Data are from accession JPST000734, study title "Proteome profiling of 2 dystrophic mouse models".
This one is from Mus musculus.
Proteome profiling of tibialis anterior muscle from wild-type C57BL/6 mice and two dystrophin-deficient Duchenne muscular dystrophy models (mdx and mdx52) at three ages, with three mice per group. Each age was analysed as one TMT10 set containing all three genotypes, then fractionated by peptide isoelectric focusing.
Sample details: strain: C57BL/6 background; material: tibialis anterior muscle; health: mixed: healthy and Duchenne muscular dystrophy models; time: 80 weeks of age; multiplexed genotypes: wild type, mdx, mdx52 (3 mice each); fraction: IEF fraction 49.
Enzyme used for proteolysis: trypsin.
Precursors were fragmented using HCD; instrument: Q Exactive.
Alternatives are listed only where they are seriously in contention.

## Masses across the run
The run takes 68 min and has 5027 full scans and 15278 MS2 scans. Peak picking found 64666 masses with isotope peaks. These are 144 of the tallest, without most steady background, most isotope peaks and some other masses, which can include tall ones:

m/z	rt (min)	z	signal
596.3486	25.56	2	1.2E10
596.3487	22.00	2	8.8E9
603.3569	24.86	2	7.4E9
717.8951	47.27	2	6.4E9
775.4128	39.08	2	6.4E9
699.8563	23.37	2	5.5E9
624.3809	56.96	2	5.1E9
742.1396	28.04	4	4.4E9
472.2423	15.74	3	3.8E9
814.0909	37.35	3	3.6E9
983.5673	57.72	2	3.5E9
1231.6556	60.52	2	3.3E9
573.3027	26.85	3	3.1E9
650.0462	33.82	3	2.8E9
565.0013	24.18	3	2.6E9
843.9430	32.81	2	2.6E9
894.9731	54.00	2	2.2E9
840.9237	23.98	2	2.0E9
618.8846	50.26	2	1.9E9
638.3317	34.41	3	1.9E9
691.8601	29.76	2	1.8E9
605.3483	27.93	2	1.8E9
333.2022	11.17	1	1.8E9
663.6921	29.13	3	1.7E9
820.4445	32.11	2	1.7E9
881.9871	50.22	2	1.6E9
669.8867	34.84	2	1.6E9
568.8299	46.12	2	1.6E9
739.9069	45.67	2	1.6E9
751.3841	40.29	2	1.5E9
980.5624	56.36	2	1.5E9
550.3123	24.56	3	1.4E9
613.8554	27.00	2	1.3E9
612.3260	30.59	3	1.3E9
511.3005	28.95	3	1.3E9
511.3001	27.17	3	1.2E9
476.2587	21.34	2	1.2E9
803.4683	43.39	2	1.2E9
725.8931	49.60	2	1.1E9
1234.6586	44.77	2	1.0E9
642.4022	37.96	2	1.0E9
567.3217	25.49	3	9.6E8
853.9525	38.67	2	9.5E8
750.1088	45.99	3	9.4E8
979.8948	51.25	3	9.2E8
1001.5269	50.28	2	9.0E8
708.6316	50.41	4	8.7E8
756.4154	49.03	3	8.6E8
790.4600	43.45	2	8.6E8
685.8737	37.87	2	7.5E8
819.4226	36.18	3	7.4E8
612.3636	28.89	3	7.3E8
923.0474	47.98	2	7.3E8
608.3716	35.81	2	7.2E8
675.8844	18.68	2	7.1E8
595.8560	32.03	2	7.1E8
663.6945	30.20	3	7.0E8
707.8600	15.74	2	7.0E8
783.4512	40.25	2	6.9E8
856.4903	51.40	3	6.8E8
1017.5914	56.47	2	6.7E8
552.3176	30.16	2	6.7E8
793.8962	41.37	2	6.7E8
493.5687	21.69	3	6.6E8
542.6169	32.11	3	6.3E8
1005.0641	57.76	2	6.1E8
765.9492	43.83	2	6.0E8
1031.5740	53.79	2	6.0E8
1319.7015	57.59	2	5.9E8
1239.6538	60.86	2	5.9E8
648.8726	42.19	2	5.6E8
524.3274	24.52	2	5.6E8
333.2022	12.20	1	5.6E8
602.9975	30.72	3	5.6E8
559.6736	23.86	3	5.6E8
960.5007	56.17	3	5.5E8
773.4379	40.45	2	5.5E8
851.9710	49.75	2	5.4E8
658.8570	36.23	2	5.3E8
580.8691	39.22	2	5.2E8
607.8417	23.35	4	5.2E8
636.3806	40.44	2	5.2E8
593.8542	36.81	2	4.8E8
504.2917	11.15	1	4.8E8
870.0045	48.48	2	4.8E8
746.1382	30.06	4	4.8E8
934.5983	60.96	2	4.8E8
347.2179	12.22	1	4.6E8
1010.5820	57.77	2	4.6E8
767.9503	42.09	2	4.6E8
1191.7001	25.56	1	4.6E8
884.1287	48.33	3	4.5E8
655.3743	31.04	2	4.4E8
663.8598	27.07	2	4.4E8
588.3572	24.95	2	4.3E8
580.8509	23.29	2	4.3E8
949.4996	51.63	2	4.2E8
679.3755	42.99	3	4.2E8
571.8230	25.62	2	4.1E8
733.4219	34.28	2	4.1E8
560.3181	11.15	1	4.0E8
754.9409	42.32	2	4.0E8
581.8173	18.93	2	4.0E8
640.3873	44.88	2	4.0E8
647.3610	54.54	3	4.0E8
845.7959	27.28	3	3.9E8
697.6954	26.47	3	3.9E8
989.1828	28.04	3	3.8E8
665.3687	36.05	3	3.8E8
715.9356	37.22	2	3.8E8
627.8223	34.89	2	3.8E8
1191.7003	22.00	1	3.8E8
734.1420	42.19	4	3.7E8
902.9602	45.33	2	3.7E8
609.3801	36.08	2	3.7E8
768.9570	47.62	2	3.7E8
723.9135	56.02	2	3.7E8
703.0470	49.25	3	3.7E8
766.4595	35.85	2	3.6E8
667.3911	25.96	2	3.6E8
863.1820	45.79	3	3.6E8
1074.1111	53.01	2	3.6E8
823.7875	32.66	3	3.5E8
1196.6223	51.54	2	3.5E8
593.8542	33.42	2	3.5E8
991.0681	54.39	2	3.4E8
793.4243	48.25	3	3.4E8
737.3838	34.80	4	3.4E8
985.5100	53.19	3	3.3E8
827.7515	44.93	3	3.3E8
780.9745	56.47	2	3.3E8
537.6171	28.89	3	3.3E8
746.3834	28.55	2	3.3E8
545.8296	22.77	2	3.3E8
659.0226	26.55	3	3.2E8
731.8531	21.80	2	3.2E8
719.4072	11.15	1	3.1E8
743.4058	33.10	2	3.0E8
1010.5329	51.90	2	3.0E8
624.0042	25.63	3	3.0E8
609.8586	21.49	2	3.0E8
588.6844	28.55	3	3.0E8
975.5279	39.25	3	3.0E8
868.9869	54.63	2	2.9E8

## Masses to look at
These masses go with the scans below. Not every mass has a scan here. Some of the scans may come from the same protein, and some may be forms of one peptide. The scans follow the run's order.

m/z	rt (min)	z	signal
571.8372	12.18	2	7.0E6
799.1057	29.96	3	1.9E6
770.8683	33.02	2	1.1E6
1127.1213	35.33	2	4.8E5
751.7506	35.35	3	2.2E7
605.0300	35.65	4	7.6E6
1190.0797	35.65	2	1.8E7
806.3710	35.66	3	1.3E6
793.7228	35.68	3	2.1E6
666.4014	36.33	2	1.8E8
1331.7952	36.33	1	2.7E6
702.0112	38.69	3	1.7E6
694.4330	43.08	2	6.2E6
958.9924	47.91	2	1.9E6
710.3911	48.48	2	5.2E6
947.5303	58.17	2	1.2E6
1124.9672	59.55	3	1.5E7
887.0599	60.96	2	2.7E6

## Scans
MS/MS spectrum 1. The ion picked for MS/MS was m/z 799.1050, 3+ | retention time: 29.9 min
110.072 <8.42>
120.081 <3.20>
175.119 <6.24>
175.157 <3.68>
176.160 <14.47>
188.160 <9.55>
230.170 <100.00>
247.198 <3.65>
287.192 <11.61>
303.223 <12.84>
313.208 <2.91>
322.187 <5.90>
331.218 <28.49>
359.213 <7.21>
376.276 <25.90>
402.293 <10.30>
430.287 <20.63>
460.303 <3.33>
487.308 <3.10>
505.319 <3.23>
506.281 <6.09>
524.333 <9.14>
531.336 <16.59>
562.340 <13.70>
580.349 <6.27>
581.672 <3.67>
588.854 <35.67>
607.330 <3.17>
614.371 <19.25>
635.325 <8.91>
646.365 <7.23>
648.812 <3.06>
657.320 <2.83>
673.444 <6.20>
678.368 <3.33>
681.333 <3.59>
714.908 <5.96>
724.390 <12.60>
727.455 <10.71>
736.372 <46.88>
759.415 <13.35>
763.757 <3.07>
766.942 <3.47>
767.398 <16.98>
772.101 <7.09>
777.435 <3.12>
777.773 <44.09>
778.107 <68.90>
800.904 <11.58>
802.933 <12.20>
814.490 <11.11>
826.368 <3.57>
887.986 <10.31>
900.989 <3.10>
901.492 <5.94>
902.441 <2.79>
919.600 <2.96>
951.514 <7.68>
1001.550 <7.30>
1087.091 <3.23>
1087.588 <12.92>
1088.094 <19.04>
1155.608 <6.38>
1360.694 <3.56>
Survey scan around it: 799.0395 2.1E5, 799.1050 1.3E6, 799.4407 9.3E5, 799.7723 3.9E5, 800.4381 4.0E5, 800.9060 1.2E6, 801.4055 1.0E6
Matched peaks:
tag ion: 230.170
a1: 303.223
b1: 331.218
y1: 376.276
a2: 402.293
b2: 430.287
y4 2+: 460.303
y2-H2O: 487.308
y2: 505.319
y5 2+: 524.333
b3: 531.336
y3: 562.340
y6 2+: 588.854
b4-CH4SO: 614.371
y7 2+: 646.365
b4: 678.368
b5-CH4SO: 727.455
y9 2+: 759.415
precursor-CH4SO 3+: 777.773
precursor-CH4SO 3+ 13C: 778.107
y10 2+: 802.933
b6-CH4SO: 814.490
y4: 919.600
b9-CH4SO: 1155.608
Candidates, best first:
1) [TMT6plex]-TVTM[Oxidation]ISPEDEQK[TMT6plex]GEK[TMT6plex] [confident, 99%]

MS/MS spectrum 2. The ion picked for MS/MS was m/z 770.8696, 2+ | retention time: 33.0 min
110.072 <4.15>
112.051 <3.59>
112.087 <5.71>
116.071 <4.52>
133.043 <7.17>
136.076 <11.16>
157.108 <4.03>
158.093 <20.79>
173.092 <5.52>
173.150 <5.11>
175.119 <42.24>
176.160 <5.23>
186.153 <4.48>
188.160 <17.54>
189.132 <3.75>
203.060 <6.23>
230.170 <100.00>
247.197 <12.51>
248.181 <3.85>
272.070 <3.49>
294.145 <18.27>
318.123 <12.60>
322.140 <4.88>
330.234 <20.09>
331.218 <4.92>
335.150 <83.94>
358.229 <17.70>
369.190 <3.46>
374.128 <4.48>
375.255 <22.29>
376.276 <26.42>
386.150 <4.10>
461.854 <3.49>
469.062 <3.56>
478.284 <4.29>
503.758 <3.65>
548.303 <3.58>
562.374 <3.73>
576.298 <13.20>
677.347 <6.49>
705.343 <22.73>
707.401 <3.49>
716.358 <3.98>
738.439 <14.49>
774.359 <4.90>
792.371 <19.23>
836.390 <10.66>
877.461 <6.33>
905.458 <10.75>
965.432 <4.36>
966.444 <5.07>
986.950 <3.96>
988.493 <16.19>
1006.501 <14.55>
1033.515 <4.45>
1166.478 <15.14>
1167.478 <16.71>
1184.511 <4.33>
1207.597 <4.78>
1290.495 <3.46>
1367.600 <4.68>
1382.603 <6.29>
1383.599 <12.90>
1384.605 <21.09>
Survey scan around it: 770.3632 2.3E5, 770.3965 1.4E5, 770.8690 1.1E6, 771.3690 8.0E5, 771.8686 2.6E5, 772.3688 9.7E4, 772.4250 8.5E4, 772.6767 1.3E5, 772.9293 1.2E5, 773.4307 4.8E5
Matched peaks:
immonium R-NH3: 112.087
immonium C(cam): 133.043
y1-H2O: 157.108
y1-NH3: 158.093
TA internal: 173.092
y1: 175.119
tag ion: 230.170
y2-NH3: 318.123
a1: 330.234
y2: 335.150
b1: 358.229
a2: 548.303
b2: 576.298
a3: 677.347
b3: 705.343
b4-H2O: 774.359
b4: 792.371
y7: 836.390
a5: 877.461
b5: 905.458
y8: 965.432
y8 13C: 966.444
b6-H2O: 988.493
b6: 1006.501
y9-NH3: 1166.478
y9-NH3 13C: 1167.478
Candidates, best first:
1) [TMT6plex]-QW[Dioxidation]ESLTAEC[Carbamidomethyl]R [probable, 90%]

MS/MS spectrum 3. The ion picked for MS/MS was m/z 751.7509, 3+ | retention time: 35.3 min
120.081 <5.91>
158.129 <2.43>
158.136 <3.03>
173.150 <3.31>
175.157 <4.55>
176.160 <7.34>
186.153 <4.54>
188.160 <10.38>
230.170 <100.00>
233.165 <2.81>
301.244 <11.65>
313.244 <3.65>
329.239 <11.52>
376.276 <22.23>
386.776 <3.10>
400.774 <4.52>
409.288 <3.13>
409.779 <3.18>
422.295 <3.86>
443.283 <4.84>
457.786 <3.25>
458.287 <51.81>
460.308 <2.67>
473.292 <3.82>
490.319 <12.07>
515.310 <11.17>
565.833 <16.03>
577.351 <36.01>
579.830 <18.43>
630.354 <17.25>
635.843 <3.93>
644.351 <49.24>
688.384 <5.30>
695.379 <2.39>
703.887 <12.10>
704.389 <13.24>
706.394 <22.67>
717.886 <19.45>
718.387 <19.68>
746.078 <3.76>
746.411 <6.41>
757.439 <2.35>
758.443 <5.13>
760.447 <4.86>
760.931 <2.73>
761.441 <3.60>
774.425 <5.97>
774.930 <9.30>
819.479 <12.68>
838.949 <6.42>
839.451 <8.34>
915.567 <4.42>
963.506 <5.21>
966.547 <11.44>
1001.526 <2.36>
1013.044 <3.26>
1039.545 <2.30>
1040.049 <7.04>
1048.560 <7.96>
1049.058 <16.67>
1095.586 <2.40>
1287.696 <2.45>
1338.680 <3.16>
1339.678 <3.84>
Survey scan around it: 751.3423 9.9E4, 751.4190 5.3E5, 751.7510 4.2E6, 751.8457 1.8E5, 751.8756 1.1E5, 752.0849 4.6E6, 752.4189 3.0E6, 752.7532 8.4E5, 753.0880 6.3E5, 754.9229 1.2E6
Matched peaks:
immonium F: 120.081
tag ion: 230.170
a1: 301.244
b1: 329.239
y1: 376.276
b3 2+: 400.774
b2: 443.283
b4 2+: 458.287
y2-NH3: 473.292
y2: 490.319
b5 2+: 515.310
y3: 577.351
b6 2+: 579.830
b7-NH3 2+: 635.843
b7 2+: 644.351
y4-H2O: 688.384
y4: 706.394
b8 2+: 717.886
b8 2+ 13C: 718.387
precursor-NH3 3+: 746.078
precursor-NH3 3+ 13C: 746.411
b9 2+: 774.425
b9 2+ 13C: 774.930
y5: 819.479
b10 2+: 838.949
b10 2+ 13C: 839.451
b4: 915.567
y6: 966.547
y7: 1095.586
b7: 1287.696
y9: 1338.680
y9 13C: 1339.678
Candidates, best first:
1) [TMT6plex]-VNK[TMT6plex]DNEEFLESNK[TMT6plex] [confident, 99%]

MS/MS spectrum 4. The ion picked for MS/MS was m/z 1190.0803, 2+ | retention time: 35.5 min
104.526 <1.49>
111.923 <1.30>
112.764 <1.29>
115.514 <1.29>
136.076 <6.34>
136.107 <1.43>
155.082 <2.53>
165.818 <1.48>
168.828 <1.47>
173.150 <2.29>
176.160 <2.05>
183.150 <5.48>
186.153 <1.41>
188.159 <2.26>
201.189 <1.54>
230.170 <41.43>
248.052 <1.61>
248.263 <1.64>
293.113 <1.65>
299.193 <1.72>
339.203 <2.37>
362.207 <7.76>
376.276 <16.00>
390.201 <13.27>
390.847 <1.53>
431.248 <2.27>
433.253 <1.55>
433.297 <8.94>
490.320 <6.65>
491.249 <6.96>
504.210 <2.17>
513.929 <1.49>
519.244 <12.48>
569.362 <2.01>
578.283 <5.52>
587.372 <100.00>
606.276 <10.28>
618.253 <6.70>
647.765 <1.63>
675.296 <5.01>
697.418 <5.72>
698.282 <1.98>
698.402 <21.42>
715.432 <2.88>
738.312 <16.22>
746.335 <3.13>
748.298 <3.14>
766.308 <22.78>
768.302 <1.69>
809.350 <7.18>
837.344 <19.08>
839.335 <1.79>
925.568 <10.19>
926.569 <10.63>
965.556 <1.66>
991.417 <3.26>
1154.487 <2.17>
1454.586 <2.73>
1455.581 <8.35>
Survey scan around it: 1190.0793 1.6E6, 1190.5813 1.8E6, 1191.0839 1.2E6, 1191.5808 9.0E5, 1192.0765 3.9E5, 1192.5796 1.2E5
Matched peaks:
immonium Y: 136.076
PG internal: 155.082
tag ion: 230.170
YE internal: 293.113
PIQ internal: 339.203
a1: 362.207
y1: 376.276
b1: 390.201
y2: 433.297
y3: 490.320
a2: 491.249
PGYEG internal: 504.210
b2: 519.244
y4-H2O: 569.362
a3: 578.283
y4: 587.372
b3: 606.276
PGYEGN internal: 618.253
y5-NH3: 698.402
y5: 715.432
a4: 738.312
b4-H2O: 748.298
b4: 766.308
a5: 809.350
b5: 837.344
y7: 925.568
y7 13C: 926.569
b7: 991.417
b8: 1154.487
b11: 1454.586
Candidates, best first:
1) [TMT6plex]-C[Carbamidomethyl]ESC[Carbamidomethyl]APGYEGNPIQPGGK[TMT6plex] [confident, 99%]

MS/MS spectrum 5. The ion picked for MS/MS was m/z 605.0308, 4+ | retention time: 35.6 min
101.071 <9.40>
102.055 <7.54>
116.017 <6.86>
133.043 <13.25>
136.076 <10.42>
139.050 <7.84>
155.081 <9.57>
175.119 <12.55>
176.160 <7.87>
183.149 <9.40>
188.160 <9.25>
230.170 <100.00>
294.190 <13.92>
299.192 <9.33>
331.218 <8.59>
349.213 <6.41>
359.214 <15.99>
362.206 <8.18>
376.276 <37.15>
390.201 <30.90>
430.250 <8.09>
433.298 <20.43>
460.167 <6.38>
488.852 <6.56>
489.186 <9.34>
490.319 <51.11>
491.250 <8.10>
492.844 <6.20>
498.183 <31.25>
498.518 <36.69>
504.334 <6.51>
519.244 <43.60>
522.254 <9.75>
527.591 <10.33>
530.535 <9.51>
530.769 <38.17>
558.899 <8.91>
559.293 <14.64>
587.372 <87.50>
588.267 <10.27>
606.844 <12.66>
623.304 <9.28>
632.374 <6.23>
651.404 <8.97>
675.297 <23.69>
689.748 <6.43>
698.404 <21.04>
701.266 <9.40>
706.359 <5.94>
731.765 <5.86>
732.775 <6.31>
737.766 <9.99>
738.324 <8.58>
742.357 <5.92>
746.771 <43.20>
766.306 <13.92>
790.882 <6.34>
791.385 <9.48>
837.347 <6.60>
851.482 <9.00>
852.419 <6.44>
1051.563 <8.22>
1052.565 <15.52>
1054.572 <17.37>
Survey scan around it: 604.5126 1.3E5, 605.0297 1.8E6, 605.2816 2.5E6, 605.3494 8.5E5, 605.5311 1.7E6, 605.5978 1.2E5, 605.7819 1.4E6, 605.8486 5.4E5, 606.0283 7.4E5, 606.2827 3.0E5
Relative to scan 4, the neutral mass is about 37.95 Da heavier. Recurring here: that scan's b1, b2, b4, b5, y1, y2, y3 and y4.
Matched peaks:
immonium Q: 101.071
immonium E: 102.055
immonium C(cam): 133.043
immonium Y: 136.076
tag ion: 230.170
y4 2+: 294.190
a1: 362.206
y1: 376.276
b1: 390.201
y2: 433.298
y3: 490.319
a2: 491.250
b2: 519.244
y4: 587.372
b3-H2O: 588.267
y10-H2O 2+: 623.304
y5-NH3: 698.404
y12 2+: 742.357
b4: 766.306
y13 2+: 790.882
y13 2+ 13C: 791.385
b5: 837.347
Candidates, best first:
1) [TMT6plex]-C[Carbamidomethyl]ESC[Carbamidomethyl]APGYEGNPIQPGGK[TMT6plex] + a calcium ion in place of two protons (+37.947 Da) (site open) [probable, 90%]

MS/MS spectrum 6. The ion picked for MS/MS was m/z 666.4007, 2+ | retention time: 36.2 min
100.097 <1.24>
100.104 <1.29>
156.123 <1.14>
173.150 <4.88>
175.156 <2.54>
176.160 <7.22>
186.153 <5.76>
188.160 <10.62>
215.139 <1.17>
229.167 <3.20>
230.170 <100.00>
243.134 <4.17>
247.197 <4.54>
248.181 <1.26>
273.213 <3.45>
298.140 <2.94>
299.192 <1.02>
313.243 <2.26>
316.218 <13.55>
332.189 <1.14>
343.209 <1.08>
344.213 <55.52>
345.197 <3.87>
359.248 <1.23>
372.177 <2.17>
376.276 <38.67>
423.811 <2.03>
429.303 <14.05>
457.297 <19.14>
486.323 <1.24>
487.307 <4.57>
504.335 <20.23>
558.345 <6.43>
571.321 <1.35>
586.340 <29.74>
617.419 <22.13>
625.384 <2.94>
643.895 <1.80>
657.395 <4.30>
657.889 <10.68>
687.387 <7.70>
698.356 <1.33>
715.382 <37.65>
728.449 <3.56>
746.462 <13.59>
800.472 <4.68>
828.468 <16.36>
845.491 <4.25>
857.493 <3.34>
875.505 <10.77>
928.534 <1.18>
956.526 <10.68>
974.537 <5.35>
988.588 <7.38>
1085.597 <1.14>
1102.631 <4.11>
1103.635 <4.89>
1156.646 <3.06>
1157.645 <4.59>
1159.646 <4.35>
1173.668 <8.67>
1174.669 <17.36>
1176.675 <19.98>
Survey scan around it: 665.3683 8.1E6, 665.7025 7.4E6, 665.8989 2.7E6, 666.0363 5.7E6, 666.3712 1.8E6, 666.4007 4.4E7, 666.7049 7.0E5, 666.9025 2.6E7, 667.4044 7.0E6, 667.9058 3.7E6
Matched peaks:
LE-CO internal: 215.139
tag ion: 230.170
LE internal: 243.134
a1: 316.218
b1: 344.213
y1-NH3: 359.248
LEE internal: 372.177
y1: 376.276
a2: 429.303
b2: 457.297
y2-H2O: 486.323
y2-NH3: 487.307
y2: 504.335
a3: 558.345
b3: 586.340
y3: 617.419
precursor-H2O 2+: 657.395
precursor-NH3 2+: 657.889
a4: 687.387
b4-NH3: 698.356
b4: 715.382
y4-H2O: 728.449
y4: 746.462
a5: 800.472
b5: 828.468
y5-H2O: 857.493
y5: 875.505
a6: 928.534
b6: 956.526
y6: 988.588
Candidates, best first:
1) [TMT6plex]-NLEELQK[TMT6plex] [confident, 99%]

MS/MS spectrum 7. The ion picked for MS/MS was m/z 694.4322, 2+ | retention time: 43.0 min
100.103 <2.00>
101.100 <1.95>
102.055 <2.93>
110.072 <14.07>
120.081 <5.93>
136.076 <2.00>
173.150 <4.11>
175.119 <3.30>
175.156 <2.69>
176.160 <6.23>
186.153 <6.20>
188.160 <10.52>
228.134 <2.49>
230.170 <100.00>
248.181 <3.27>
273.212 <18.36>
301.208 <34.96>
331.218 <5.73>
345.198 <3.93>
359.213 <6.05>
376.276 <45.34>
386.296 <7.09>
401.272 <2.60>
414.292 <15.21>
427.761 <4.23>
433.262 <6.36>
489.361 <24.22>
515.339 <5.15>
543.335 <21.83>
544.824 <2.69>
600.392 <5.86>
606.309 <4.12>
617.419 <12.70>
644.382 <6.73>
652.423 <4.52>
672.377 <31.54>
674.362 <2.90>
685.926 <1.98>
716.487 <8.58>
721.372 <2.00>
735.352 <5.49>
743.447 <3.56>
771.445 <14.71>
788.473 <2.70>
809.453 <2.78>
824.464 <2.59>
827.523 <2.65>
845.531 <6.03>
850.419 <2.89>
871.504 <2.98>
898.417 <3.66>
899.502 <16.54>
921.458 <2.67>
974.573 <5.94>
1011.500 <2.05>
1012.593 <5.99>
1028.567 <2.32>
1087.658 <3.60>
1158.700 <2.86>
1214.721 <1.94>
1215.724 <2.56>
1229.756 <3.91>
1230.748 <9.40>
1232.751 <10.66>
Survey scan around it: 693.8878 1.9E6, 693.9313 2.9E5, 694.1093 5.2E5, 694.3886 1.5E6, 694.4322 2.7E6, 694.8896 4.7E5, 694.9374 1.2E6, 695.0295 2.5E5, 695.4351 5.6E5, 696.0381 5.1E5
Matched peaks:
immonium E: 102.055
VQ internal: 228.134
tag ion: 230.170
a1: 273.212
b1: 301.208
y1: 376.276
a2: 386.296
b2: 414.292
y2: 489.361
a3: 515.339
b3: 543.335
y3-NH3: 600.392
y3: 617.419
a4: 644.382
b4: 672.377
precursor-NH3 2+: 685.926
y4: 716.487
a5: 743.447
b5: 771.445
y5-H2O: 827.523
y5: 845.531
a6: 871.504
b6: 899.502
y6: 974.573
b7: 1012.593
y7: 1087.658
Candidates, best first:
1) [TMT6plex]-ALEEVQLK[TMT6plex] [confident, 99%]

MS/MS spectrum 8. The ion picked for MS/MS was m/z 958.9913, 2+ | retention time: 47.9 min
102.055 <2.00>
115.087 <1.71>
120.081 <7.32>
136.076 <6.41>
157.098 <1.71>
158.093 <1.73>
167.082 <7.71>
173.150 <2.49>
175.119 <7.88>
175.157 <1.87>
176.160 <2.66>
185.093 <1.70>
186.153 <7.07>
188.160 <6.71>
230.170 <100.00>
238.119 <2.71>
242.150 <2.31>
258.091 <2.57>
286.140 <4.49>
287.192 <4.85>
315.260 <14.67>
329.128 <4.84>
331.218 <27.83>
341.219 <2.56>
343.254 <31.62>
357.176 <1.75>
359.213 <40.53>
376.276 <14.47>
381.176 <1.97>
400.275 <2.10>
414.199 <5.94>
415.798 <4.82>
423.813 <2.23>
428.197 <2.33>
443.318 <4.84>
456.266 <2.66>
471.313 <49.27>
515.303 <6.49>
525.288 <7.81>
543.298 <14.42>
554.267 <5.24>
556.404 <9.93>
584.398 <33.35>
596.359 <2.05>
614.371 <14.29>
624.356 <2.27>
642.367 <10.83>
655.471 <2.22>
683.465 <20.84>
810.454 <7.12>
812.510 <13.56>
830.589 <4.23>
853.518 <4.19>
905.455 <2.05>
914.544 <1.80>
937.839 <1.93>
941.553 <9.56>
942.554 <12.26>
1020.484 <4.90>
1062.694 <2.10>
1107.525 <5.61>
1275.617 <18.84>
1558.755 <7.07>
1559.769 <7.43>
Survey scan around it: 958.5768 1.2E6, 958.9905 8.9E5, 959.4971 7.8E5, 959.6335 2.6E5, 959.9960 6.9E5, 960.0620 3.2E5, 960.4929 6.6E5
Matched peaks:
immonium E: 102.055
immonium F: 120.081
y1-NH3: 158.093
y1: 175.119
tag ion: 230.170
APC[Carbamidomethyl] internal: 329.128
a1: 331.218
b1: 359.213
PC[Carbamidomethyl]AV internal: 428.197
b2: 456.266
a3: 515.303
b3-H2O: 525.288
b3: 543.298
y10 2+: 554.267
a4: 614.371
b4-H2O: 624.356
b4: 642.367
b6: 810.454
y10: 1107.525
y12: 1275.617
y15: 1558.755
y15 13C: 1559.769
Candidates, best first:
1) [TMT6plex]-EPSVPAPC[Carbamidomethyl]AVSAAFER [probable, 90%]

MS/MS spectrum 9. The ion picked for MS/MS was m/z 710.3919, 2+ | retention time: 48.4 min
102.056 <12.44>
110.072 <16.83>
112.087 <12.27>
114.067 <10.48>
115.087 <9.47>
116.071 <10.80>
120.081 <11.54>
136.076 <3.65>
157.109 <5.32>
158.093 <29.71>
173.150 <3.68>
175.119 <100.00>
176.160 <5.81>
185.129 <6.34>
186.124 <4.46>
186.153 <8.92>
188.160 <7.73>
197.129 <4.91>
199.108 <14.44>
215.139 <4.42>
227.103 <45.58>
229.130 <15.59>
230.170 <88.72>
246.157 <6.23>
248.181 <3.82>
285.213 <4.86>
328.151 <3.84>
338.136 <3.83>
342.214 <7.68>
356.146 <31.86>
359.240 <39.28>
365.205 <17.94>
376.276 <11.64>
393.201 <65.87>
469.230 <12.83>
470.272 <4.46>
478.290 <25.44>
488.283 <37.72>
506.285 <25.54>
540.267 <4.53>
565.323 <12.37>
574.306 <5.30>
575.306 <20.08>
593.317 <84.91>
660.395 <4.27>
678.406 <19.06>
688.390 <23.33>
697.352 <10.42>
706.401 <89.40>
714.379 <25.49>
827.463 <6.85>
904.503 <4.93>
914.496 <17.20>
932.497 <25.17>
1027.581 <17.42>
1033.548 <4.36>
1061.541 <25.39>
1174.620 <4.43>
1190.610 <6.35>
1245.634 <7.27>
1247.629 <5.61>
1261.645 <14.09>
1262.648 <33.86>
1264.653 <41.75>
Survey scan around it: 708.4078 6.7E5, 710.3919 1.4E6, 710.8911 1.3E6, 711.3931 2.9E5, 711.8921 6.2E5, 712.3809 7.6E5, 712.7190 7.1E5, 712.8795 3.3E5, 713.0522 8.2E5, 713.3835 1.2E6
Matched peaks:
immonium E: 102.056
immonium R-NH3: 112.087
y1-H2O: 157.109
y1-NH3: 158.093
y1: 175.119
LA internal: 185.129
PE-CO internal: 199.108
PE internal: 227.103
y2-NH3: 229.130
tag ion: 230.170
y2: 246.157
PEE-H2O internal: 338.136
y3-NH3: 342.214
PEE internal: 356.146
y3: 359.240
a1: 365.205
b1: 393.201
LPEE internal: 469.230
y4-H2O: 470.272
a2: 478.290
y4: 488.283
b2: 506.285
PEELA internal: 540.267
a3: 565.323
b3-H2O: 575.306
b3: 593.317
a4: 678.406
b4-H2O: 688.390
y6-NH3: 697.352
b4: 706.401
y6: 714.379
y7: 827.463
a6: 904.503
y8: 914.496
b6: 932.497
y9: 1027.581
a7: 1033.548
b7: 1061.541
b8: 1174.620
Candidates, best first:
1) [TMT6plex]-M[Dioxidation]LSLPEELAR [probable, 90%]

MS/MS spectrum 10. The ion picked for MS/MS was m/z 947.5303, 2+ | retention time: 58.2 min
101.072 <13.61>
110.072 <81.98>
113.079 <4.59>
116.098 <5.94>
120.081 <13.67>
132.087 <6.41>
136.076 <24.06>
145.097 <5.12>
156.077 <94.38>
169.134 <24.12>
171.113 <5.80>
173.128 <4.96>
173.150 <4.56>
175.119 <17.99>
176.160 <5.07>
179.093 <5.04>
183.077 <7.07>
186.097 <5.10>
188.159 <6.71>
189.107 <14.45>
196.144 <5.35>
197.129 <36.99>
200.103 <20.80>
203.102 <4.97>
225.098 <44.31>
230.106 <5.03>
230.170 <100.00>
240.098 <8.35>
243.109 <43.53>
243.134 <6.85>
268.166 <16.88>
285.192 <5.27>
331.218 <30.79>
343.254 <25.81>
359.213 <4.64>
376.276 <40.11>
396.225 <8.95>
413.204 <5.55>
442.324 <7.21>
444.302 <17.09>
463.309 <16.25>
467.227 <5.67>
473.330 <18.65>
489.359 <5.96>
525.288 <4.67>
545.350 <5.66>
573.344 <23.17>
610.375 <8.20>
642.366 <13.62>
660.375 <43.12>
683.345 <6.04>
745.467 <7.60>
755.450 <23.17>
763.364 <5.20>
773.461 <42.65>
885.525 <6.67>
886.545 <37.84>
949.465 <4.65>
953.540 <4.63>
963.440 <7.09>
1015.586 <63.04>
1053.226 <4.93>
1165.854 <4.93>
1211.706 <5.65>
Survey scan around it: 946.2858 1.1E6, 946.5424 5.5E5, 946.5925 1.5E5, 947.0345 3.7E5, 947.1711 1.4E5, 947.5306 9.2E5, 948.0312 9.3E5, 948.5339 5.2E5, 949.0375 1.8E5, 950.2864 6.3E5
Matched peaks:
immonium Q: 101.072
immonium H: 110.072
y1: 156.077
PV-CO internal: 169.134
VA internal: 171.113
PV internal: 197.129
AQ internal: 200.103
y2-H2O: 225.098
tag ion: 230.170
y2: 243.109
IE internal: 243.134
PVA internal: 268.166
b1: 331.218
PVAQ internal: 396.225
b2: 444.302
y4-NH3: 467.227
a3: 545.350
b3: 573.344
b4-H2O: 642.366
b4: 660.375
y6: 683.345
a5: 745.467
b5-H2O: 755.450
b5: 773.461
b6: 886.545
b7: 1015.586
b9: 1211.706
Candidates, best first:
1) [TMT6plex]-TIESILEPVAQQISH [confident, 99%]

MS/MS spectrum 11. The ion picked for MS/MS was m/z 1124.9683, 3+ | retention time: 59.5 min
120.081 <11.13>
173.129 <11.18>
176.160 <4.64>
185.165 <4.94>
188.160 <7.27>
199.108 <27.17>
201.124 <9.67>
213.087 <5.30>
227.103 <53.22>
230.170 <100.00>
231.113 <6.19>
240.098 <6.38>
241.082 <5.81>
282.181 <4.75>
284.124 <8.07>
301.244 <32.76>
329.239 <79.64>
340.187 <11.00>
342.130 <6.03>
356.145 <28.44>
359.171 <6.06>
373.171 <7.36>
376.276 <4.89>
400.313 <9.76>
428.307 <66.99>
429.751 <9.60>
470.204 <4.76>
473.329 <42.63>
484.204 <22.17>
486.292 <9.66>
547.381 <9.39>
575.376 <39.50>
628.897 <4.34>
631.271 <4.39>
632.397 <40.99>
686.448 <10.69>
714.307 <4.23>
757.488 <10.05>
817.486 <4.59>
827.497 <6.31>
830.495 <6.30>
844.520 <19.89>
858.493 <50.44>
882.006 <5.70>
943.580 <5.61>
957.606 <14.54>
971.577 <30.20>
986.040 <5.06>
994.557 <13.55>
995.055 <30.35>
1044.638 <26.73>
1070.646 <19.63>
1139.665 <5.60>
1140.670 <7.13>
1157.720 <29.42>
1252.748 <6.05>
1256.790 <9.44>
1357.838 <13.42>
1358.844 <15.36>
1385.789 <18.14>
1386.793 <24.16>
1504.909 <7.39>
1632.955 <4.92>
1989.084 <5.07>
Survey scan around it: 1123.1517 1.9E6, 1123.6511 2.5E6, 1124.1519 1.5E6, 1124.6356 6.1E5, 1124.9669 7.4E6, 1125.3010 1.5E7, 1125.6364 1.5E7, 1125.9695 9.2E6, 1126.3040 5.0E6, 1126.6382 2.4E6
Matched peaks:
immonium F: 120.081
SL-CO internal: 173.129
PE-CO internal: 199.108
SL internal: 201.124
DP internal: 213.087
PE internal: 227.103
tag ion: 230.170
GPE internal: 284.124
a1: 301.244
b1: 329.239
PEL internal: 340.187
DPE internal: 342.130
PEE internal: 356.145
y1: 376.276
a2: 400.313
b2: 428.307
y2: 473.329
PEEQ internal: 484.204
a3: 547.381
b3: 575.376
y10 2+: 628.897
PEEQF internal: 631.271
b4: 632.397
y4: 686.448
y5: 757.488
y6-NH3: 827.497
a6: 830.495
y6: 844.520
b6: 858.493
a7: 943.580
y7: 957.606
b7: 971.577
y16-NH3 2+: 986.040
y16 2+: 994.557
y16 2+ 13C: 995.055
y8: 1044.638
b8: 1070.646
b9-H2O: 1139.665
b9-H2O 13C: 1140.670
y9: 1157.720
b10-H2O: 1252.748
y10: 1256.790
y11: 1357.838
y11 13C: 1358.844
b11: 1385.789
b11 13C: 1386.793
y12: 1504.909
y13: 1632.955
Candidates, best first:
1) [TMT6plex]-VVFGPELVSLDPEEQFTVLSLSAGRPK[TMT6plex] [confident, 99%]

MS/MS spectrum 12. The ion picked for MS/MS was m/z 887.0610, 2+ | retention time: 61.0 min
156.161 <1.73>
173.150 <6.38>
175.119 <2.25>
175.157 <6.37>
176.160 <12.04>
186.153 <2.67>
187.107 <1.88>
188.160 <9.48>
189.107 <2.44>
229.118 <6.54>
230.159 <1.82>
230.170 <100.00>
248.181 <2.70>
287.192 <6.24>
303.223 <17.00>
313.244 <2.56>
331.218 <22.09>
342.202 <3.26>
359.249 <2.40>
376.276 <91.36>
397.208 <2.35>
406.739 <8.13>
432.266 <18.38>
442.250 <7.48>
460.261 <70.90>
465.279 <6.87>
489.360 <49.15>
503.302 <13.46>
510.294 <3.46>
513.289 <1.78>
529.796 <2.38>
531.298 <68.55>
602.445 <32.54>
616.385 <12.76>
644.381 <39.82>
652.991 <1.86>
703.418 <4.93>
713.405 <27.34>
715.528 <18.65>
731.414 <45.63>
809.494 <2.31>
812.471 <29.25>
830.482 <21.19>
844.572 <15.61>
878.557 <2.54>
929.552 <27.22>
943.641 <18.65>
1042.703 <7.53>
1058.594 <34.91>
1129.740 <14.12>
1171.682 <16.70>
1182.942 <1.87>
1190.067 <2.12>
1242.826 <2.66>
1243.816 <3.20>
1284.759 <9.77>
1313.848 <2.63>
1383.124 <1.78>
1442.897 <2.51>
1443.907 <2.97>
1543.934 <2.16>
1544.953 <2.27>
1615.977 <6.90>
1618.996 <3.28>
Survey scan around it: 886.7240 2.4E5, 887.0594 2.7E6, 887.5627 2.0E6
Matched peaks:
SV internal: 187.107
VE internal: 229.118
tag ion: 230.170
a1: 303.223
b1: 331.218
VEL internal: 342.202
y1-NH3: 359.249
y1: 376.276
a2: 432.266
b2-H2O: 442.250
b2: 460.261
y2: 489.360
a3: 503.302
b3-H2O: 513.289
b3: 531.298
y3: 602.445
a4: 616.385
b4: 644.381
a5: 703.418
b5-H2O: 713.405
y4: 715.528
b5: 731.414
b6-H2O: 812.471
b6: 830.482
y5: 844.572
b7: 929.552
y6: 943.641
y7: 1042.703
b8: 1058.594
y8: 1129.740
b9: 1171.682
y9: 1242.826
b10: 1284.759
y11: 1442.897
y11 13C: 1443.907
Candidates, best first:
1) [TMT6plex]-TEALSVVELLLK[TMT6plex] [confident, 99%]

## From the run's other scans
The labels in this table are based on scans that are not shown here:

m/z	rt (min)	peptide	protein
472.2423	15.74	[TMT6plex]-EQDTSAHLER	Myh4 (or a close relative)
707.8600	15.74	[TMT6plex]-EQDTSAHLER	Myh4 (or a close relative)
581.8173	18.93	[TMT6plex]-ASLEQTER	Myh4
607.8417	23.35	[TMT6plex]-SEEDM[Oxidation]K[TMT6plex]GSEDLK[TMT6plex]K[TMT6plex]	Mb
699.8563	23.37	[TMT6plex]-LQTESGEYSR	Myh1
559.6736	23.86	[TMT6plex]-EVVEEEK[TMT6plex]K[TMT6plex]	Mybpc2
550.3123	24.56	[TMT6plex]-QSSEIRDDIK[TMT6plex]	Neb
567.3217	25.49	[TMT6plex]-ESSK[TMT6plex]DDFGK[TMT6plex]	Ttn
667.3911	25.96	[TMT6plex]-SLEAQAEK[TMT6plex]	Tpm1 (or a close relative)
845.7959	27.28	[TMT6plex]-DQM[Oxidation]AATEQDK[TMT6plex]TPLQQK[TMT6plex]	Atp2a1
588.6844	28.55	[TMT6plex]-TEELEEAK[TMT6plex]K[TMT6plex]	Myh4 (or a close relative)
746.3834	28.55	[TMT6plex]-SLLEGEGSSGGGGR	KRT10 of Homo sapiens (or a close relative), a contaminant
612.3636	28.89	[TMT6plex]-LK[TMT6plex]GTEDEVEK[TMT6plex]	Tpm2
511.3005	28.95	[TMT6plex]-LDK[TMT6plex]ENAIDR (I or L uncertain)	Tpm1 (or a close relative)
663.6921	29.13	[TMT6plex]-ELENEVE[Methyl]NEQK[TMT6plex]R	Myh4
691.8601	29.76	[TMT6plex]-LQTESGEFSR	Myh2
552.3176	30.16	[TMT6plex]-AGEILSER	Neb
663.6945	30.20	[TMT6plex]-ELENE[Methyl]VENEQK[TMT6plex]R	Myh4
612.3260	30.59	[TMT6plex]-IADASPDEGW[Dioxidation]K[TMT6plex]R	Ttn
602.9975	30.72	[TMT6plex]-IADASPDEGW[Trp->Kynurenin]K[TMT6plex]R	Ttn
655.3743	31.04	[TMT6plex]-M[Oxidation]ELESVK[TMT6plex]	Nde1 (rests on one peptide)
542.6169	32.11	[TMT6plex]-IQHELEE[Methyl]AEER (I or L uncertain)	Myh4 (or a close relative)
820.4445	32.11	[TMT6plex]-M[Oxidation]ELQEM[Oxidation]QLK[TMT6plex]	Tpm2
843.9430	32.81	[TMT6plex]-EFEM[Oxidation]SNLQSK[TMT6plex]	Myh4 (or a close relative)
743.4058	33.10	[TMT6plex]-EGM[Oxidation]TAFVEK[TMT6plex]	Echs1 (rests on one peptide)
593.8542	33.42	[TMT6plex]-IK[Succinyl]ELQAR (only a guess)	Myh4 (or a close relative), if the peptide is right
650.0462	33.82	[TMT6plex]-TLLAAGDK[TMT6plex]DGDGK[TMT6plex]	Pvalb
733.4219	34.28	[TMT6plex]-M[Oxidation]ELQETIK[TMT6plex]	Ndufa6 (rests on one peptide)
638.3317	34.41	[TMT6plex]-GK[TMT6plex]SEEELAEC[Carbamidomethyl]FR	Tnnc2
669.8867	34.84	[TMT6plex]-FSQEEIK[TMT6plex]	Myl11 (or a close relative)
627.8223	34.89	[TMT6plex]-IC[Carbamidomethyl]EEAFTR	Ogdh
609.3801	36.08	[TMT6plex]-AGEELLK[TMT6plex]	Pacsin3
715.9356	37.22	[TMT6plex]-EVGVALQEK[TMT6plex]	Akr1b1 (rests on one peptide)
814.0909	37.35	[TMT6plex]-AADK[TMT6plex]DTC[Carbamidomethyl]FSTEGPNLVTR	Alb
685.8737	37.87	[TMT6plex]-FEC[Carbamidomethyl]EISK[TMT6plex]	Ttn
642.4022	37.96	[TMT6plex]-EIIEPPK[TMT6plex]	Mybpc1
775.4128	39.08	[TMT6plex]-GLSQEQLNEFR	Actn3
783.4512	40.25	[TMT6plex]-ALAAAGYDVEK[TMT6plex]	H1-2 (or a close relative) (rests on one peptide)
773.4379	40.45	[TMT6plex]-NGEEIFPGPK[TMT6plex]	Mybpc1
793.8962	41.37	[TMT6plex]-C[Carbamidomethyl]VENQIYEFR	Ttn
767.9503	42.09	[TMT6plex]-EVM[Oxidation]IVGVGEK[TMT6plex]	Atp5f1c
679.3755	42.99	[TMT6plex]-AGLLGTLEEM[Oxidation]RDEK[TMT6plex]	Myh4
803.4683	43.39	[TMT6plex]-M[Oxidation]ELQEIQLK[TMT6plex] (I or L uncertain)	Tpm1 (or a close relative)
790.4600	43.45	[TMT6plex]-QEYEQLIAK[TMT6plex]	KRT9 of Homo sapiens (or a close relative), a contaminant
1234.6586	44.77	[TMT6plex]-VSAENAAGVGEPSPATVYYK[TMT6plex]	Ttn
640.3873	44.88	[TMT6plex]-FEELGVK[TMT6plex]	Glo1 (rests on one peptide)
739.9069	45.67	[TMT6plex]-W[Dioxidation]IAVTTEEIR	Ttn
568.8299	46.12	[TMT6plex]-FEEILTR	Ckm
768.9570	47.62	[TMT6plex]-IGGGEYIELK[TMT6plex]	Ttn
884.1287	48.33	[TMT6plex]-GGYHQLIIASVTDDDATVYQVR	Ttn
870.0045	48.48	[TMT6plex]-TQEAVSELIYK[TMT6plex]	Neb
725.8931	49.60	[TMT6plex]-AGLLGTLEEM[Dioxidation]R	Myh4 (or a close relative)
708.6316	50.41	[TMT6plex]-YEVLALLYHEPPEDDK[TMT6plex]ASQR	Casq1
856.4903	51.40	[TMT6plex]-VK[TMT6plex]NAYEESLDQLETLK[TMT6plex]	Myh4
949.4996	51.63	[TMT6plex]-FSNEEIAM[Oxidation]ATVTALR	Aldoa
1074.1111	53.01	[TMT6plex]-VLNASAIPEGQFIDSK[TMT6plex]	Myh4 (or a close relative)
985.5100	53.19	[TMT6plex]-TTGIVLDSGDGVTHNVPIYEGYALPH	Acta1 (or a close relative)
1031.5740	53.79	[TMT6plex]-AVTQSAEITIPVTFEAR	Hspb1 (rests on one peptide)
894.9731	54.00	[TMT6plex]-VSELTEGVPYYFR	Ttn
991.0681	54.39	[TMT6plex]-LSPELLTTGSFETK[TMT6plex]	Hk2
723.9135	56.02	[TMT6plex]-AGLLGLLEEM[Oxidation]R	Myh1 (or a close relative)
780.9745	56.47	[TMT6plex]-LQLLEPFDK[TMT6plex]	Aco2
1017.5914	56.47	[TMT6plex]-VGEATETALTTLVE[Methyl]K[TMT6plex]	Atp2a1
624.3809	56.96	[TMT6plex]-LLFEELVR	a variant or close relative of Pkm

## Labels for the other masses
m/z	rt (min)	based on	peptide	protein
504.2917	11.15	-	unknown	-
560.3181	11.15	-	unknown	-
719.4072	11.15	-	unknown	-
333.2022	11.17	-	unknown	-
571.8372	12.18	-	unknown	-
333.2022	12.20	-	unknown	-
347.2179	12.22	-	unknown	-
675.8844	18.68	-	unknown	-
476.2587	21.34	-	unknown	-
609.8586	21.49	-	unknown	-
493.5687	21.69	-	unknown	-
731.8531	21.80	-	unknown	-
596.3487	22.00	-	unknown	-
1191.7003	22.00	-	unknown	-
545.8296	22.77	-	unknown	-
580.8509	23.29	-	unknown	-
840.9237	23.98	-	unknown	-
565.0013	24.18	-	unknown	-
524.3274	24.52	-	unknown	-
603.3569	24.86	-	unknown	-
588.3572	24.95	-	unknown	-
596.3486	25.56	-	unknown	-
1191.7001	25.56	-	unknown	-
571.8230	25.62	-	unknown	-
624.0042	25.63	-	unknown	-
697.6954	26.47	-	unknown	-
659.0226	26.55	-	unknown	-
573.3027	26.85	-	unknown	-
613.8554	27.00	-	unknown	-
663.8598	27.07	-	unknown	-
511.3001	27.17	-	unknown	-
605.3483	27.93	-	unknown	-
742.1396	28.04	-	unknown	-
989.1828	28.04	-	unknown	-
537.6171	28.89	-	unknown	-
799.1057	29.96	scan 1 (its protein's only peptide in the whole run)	[TMT6plex]-TVTM[Oxidation]ISPEDEQK[TMT6plex]GEK[TMT6plex]	Kiaa0513 (rests on one peptide)
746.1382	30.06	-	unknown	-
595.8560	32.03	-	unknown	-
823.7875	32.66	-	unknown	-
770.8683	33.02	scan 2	[TMT6plex]-QW[Dioxidation]ESLTAEC[Carbamidomethyl]R	Ecpas
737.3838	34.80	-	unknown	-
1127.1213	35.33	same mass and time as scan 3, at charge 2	[TMT6plex]-VNK[TMT6plex]DNEEFLESNK[TMT6plex]	Cp
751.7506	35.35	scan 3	[TMT6plex]-VNK[TMT6plex]DNEEFLESNK[TMT6plex]	Cp
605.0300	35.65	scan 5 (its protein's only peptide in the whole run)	[TMT6plex]-C[Carbamidomethyl]ESC[Carbamidomethyl]APGYEGNPIQPGGK[TMT6plex] with a calcium ion in place of two protons (+37.947 Da) (unlocalised)	Hspg2 (rests on one peptide)
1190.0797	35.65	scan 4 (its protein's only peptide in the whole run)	[TMT6plex]-C[Carbamidomethyl]ESC[Carbamidomethyl]APGYEGNPIQPGGK[TMT6plex]	Hspg2 (rests on one peptide)
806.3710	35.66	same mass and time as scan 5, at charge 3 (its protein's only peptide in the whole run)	[TMT6plex]-C[Carbamidomethyl]ESC[Carbamidomethyl]APGYEGNPIQPGGK[TMT6plex] with a calcium ion in place of two protons (+37.947 Da); the site is not settled	Hspg2 (rests on one peptide)
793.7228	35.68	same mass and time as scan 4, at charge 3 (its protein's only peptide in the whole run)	[TMT6plex]-C[Carbamidomethyl]ESC[Carbamidomethyl]APGYEGNPIQPGGK[TMT6plex]	Hspg2 (rests on one peptide)
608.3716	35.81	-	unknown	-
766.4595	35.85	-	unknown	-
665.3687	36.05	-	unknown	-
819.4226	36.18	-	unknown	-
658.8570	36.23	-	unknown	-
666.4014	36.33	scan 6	[TMT6plex]-NLEELQK[TMT6plex]	Lama2 (or a close relative)
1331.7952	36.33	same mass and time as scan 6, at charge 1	[TMT6plex]-NLEELQK[TMT6plex]	Lama2 (or a close relative)
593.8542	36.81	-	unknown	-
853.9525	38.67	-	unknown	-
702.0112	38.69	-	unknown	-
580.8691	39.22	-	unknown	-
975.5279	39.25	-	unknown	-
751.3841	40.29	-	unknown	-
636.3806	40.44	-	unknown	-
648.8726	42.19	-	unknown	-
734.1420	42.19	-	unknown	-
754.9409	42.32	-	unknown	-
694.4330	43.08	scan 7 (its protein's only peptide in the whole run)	[TMT6plex]-ALEEVQLK[TMT6plex]	Abcc4 (rests on one peptide)
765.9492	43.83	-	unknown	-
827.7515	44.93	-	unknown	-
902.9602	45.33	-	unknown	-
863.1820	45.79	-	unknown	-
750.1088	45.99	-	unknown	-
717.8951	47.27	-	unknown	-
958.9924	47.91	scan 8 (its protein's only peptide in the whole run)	[TMT6plex]-EPSVPAPC[Carbamidomethyl]AVSAAFER	Larp4b (rests on one peptide)
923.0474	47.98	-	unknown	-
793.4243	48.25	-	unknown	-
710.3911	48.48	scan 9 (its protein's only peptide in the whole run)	[TMT6plex]-M[Dioxidation]LSLPEELAR	Pdp1 (rests on one peptide)
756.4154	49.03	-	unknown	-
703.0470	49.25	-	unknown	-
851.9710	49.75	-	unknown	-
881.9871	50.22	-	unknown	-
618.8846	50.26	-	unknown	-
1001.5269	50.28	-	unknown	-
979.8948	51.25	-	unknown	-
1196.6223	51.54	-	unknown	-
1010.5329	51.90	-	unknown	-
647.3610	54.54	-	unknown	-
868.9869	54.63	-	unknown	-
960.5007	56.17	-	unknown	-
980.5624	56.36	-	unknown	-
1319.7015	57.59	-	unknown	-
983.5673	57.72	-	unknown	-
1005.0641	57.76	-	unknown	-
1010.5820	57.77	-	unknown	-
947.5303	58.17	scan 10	[TMT6plex]-TIESILEPVAQQISH	Vcl
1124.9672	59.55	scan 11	[TMT6plex]-VVFGPELVSLDPEEQFTVLSLSAGRPK[TMT6plex]	Mvp
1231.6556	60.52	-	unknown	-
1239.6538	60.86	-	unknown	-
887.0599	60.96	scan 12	[TMT6plex]-TEALSVVELLLK[TMT6plex]	Ecpas
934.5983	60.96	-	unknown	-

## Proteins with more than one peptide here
- Scans 2 and 12: 2 peptides of Proteasome adapter and scaffold protein ECM29 (Ecpas, Q6PDI5). These scans cover residues 1780-1791 and 1798-1807 of its 1840 residues.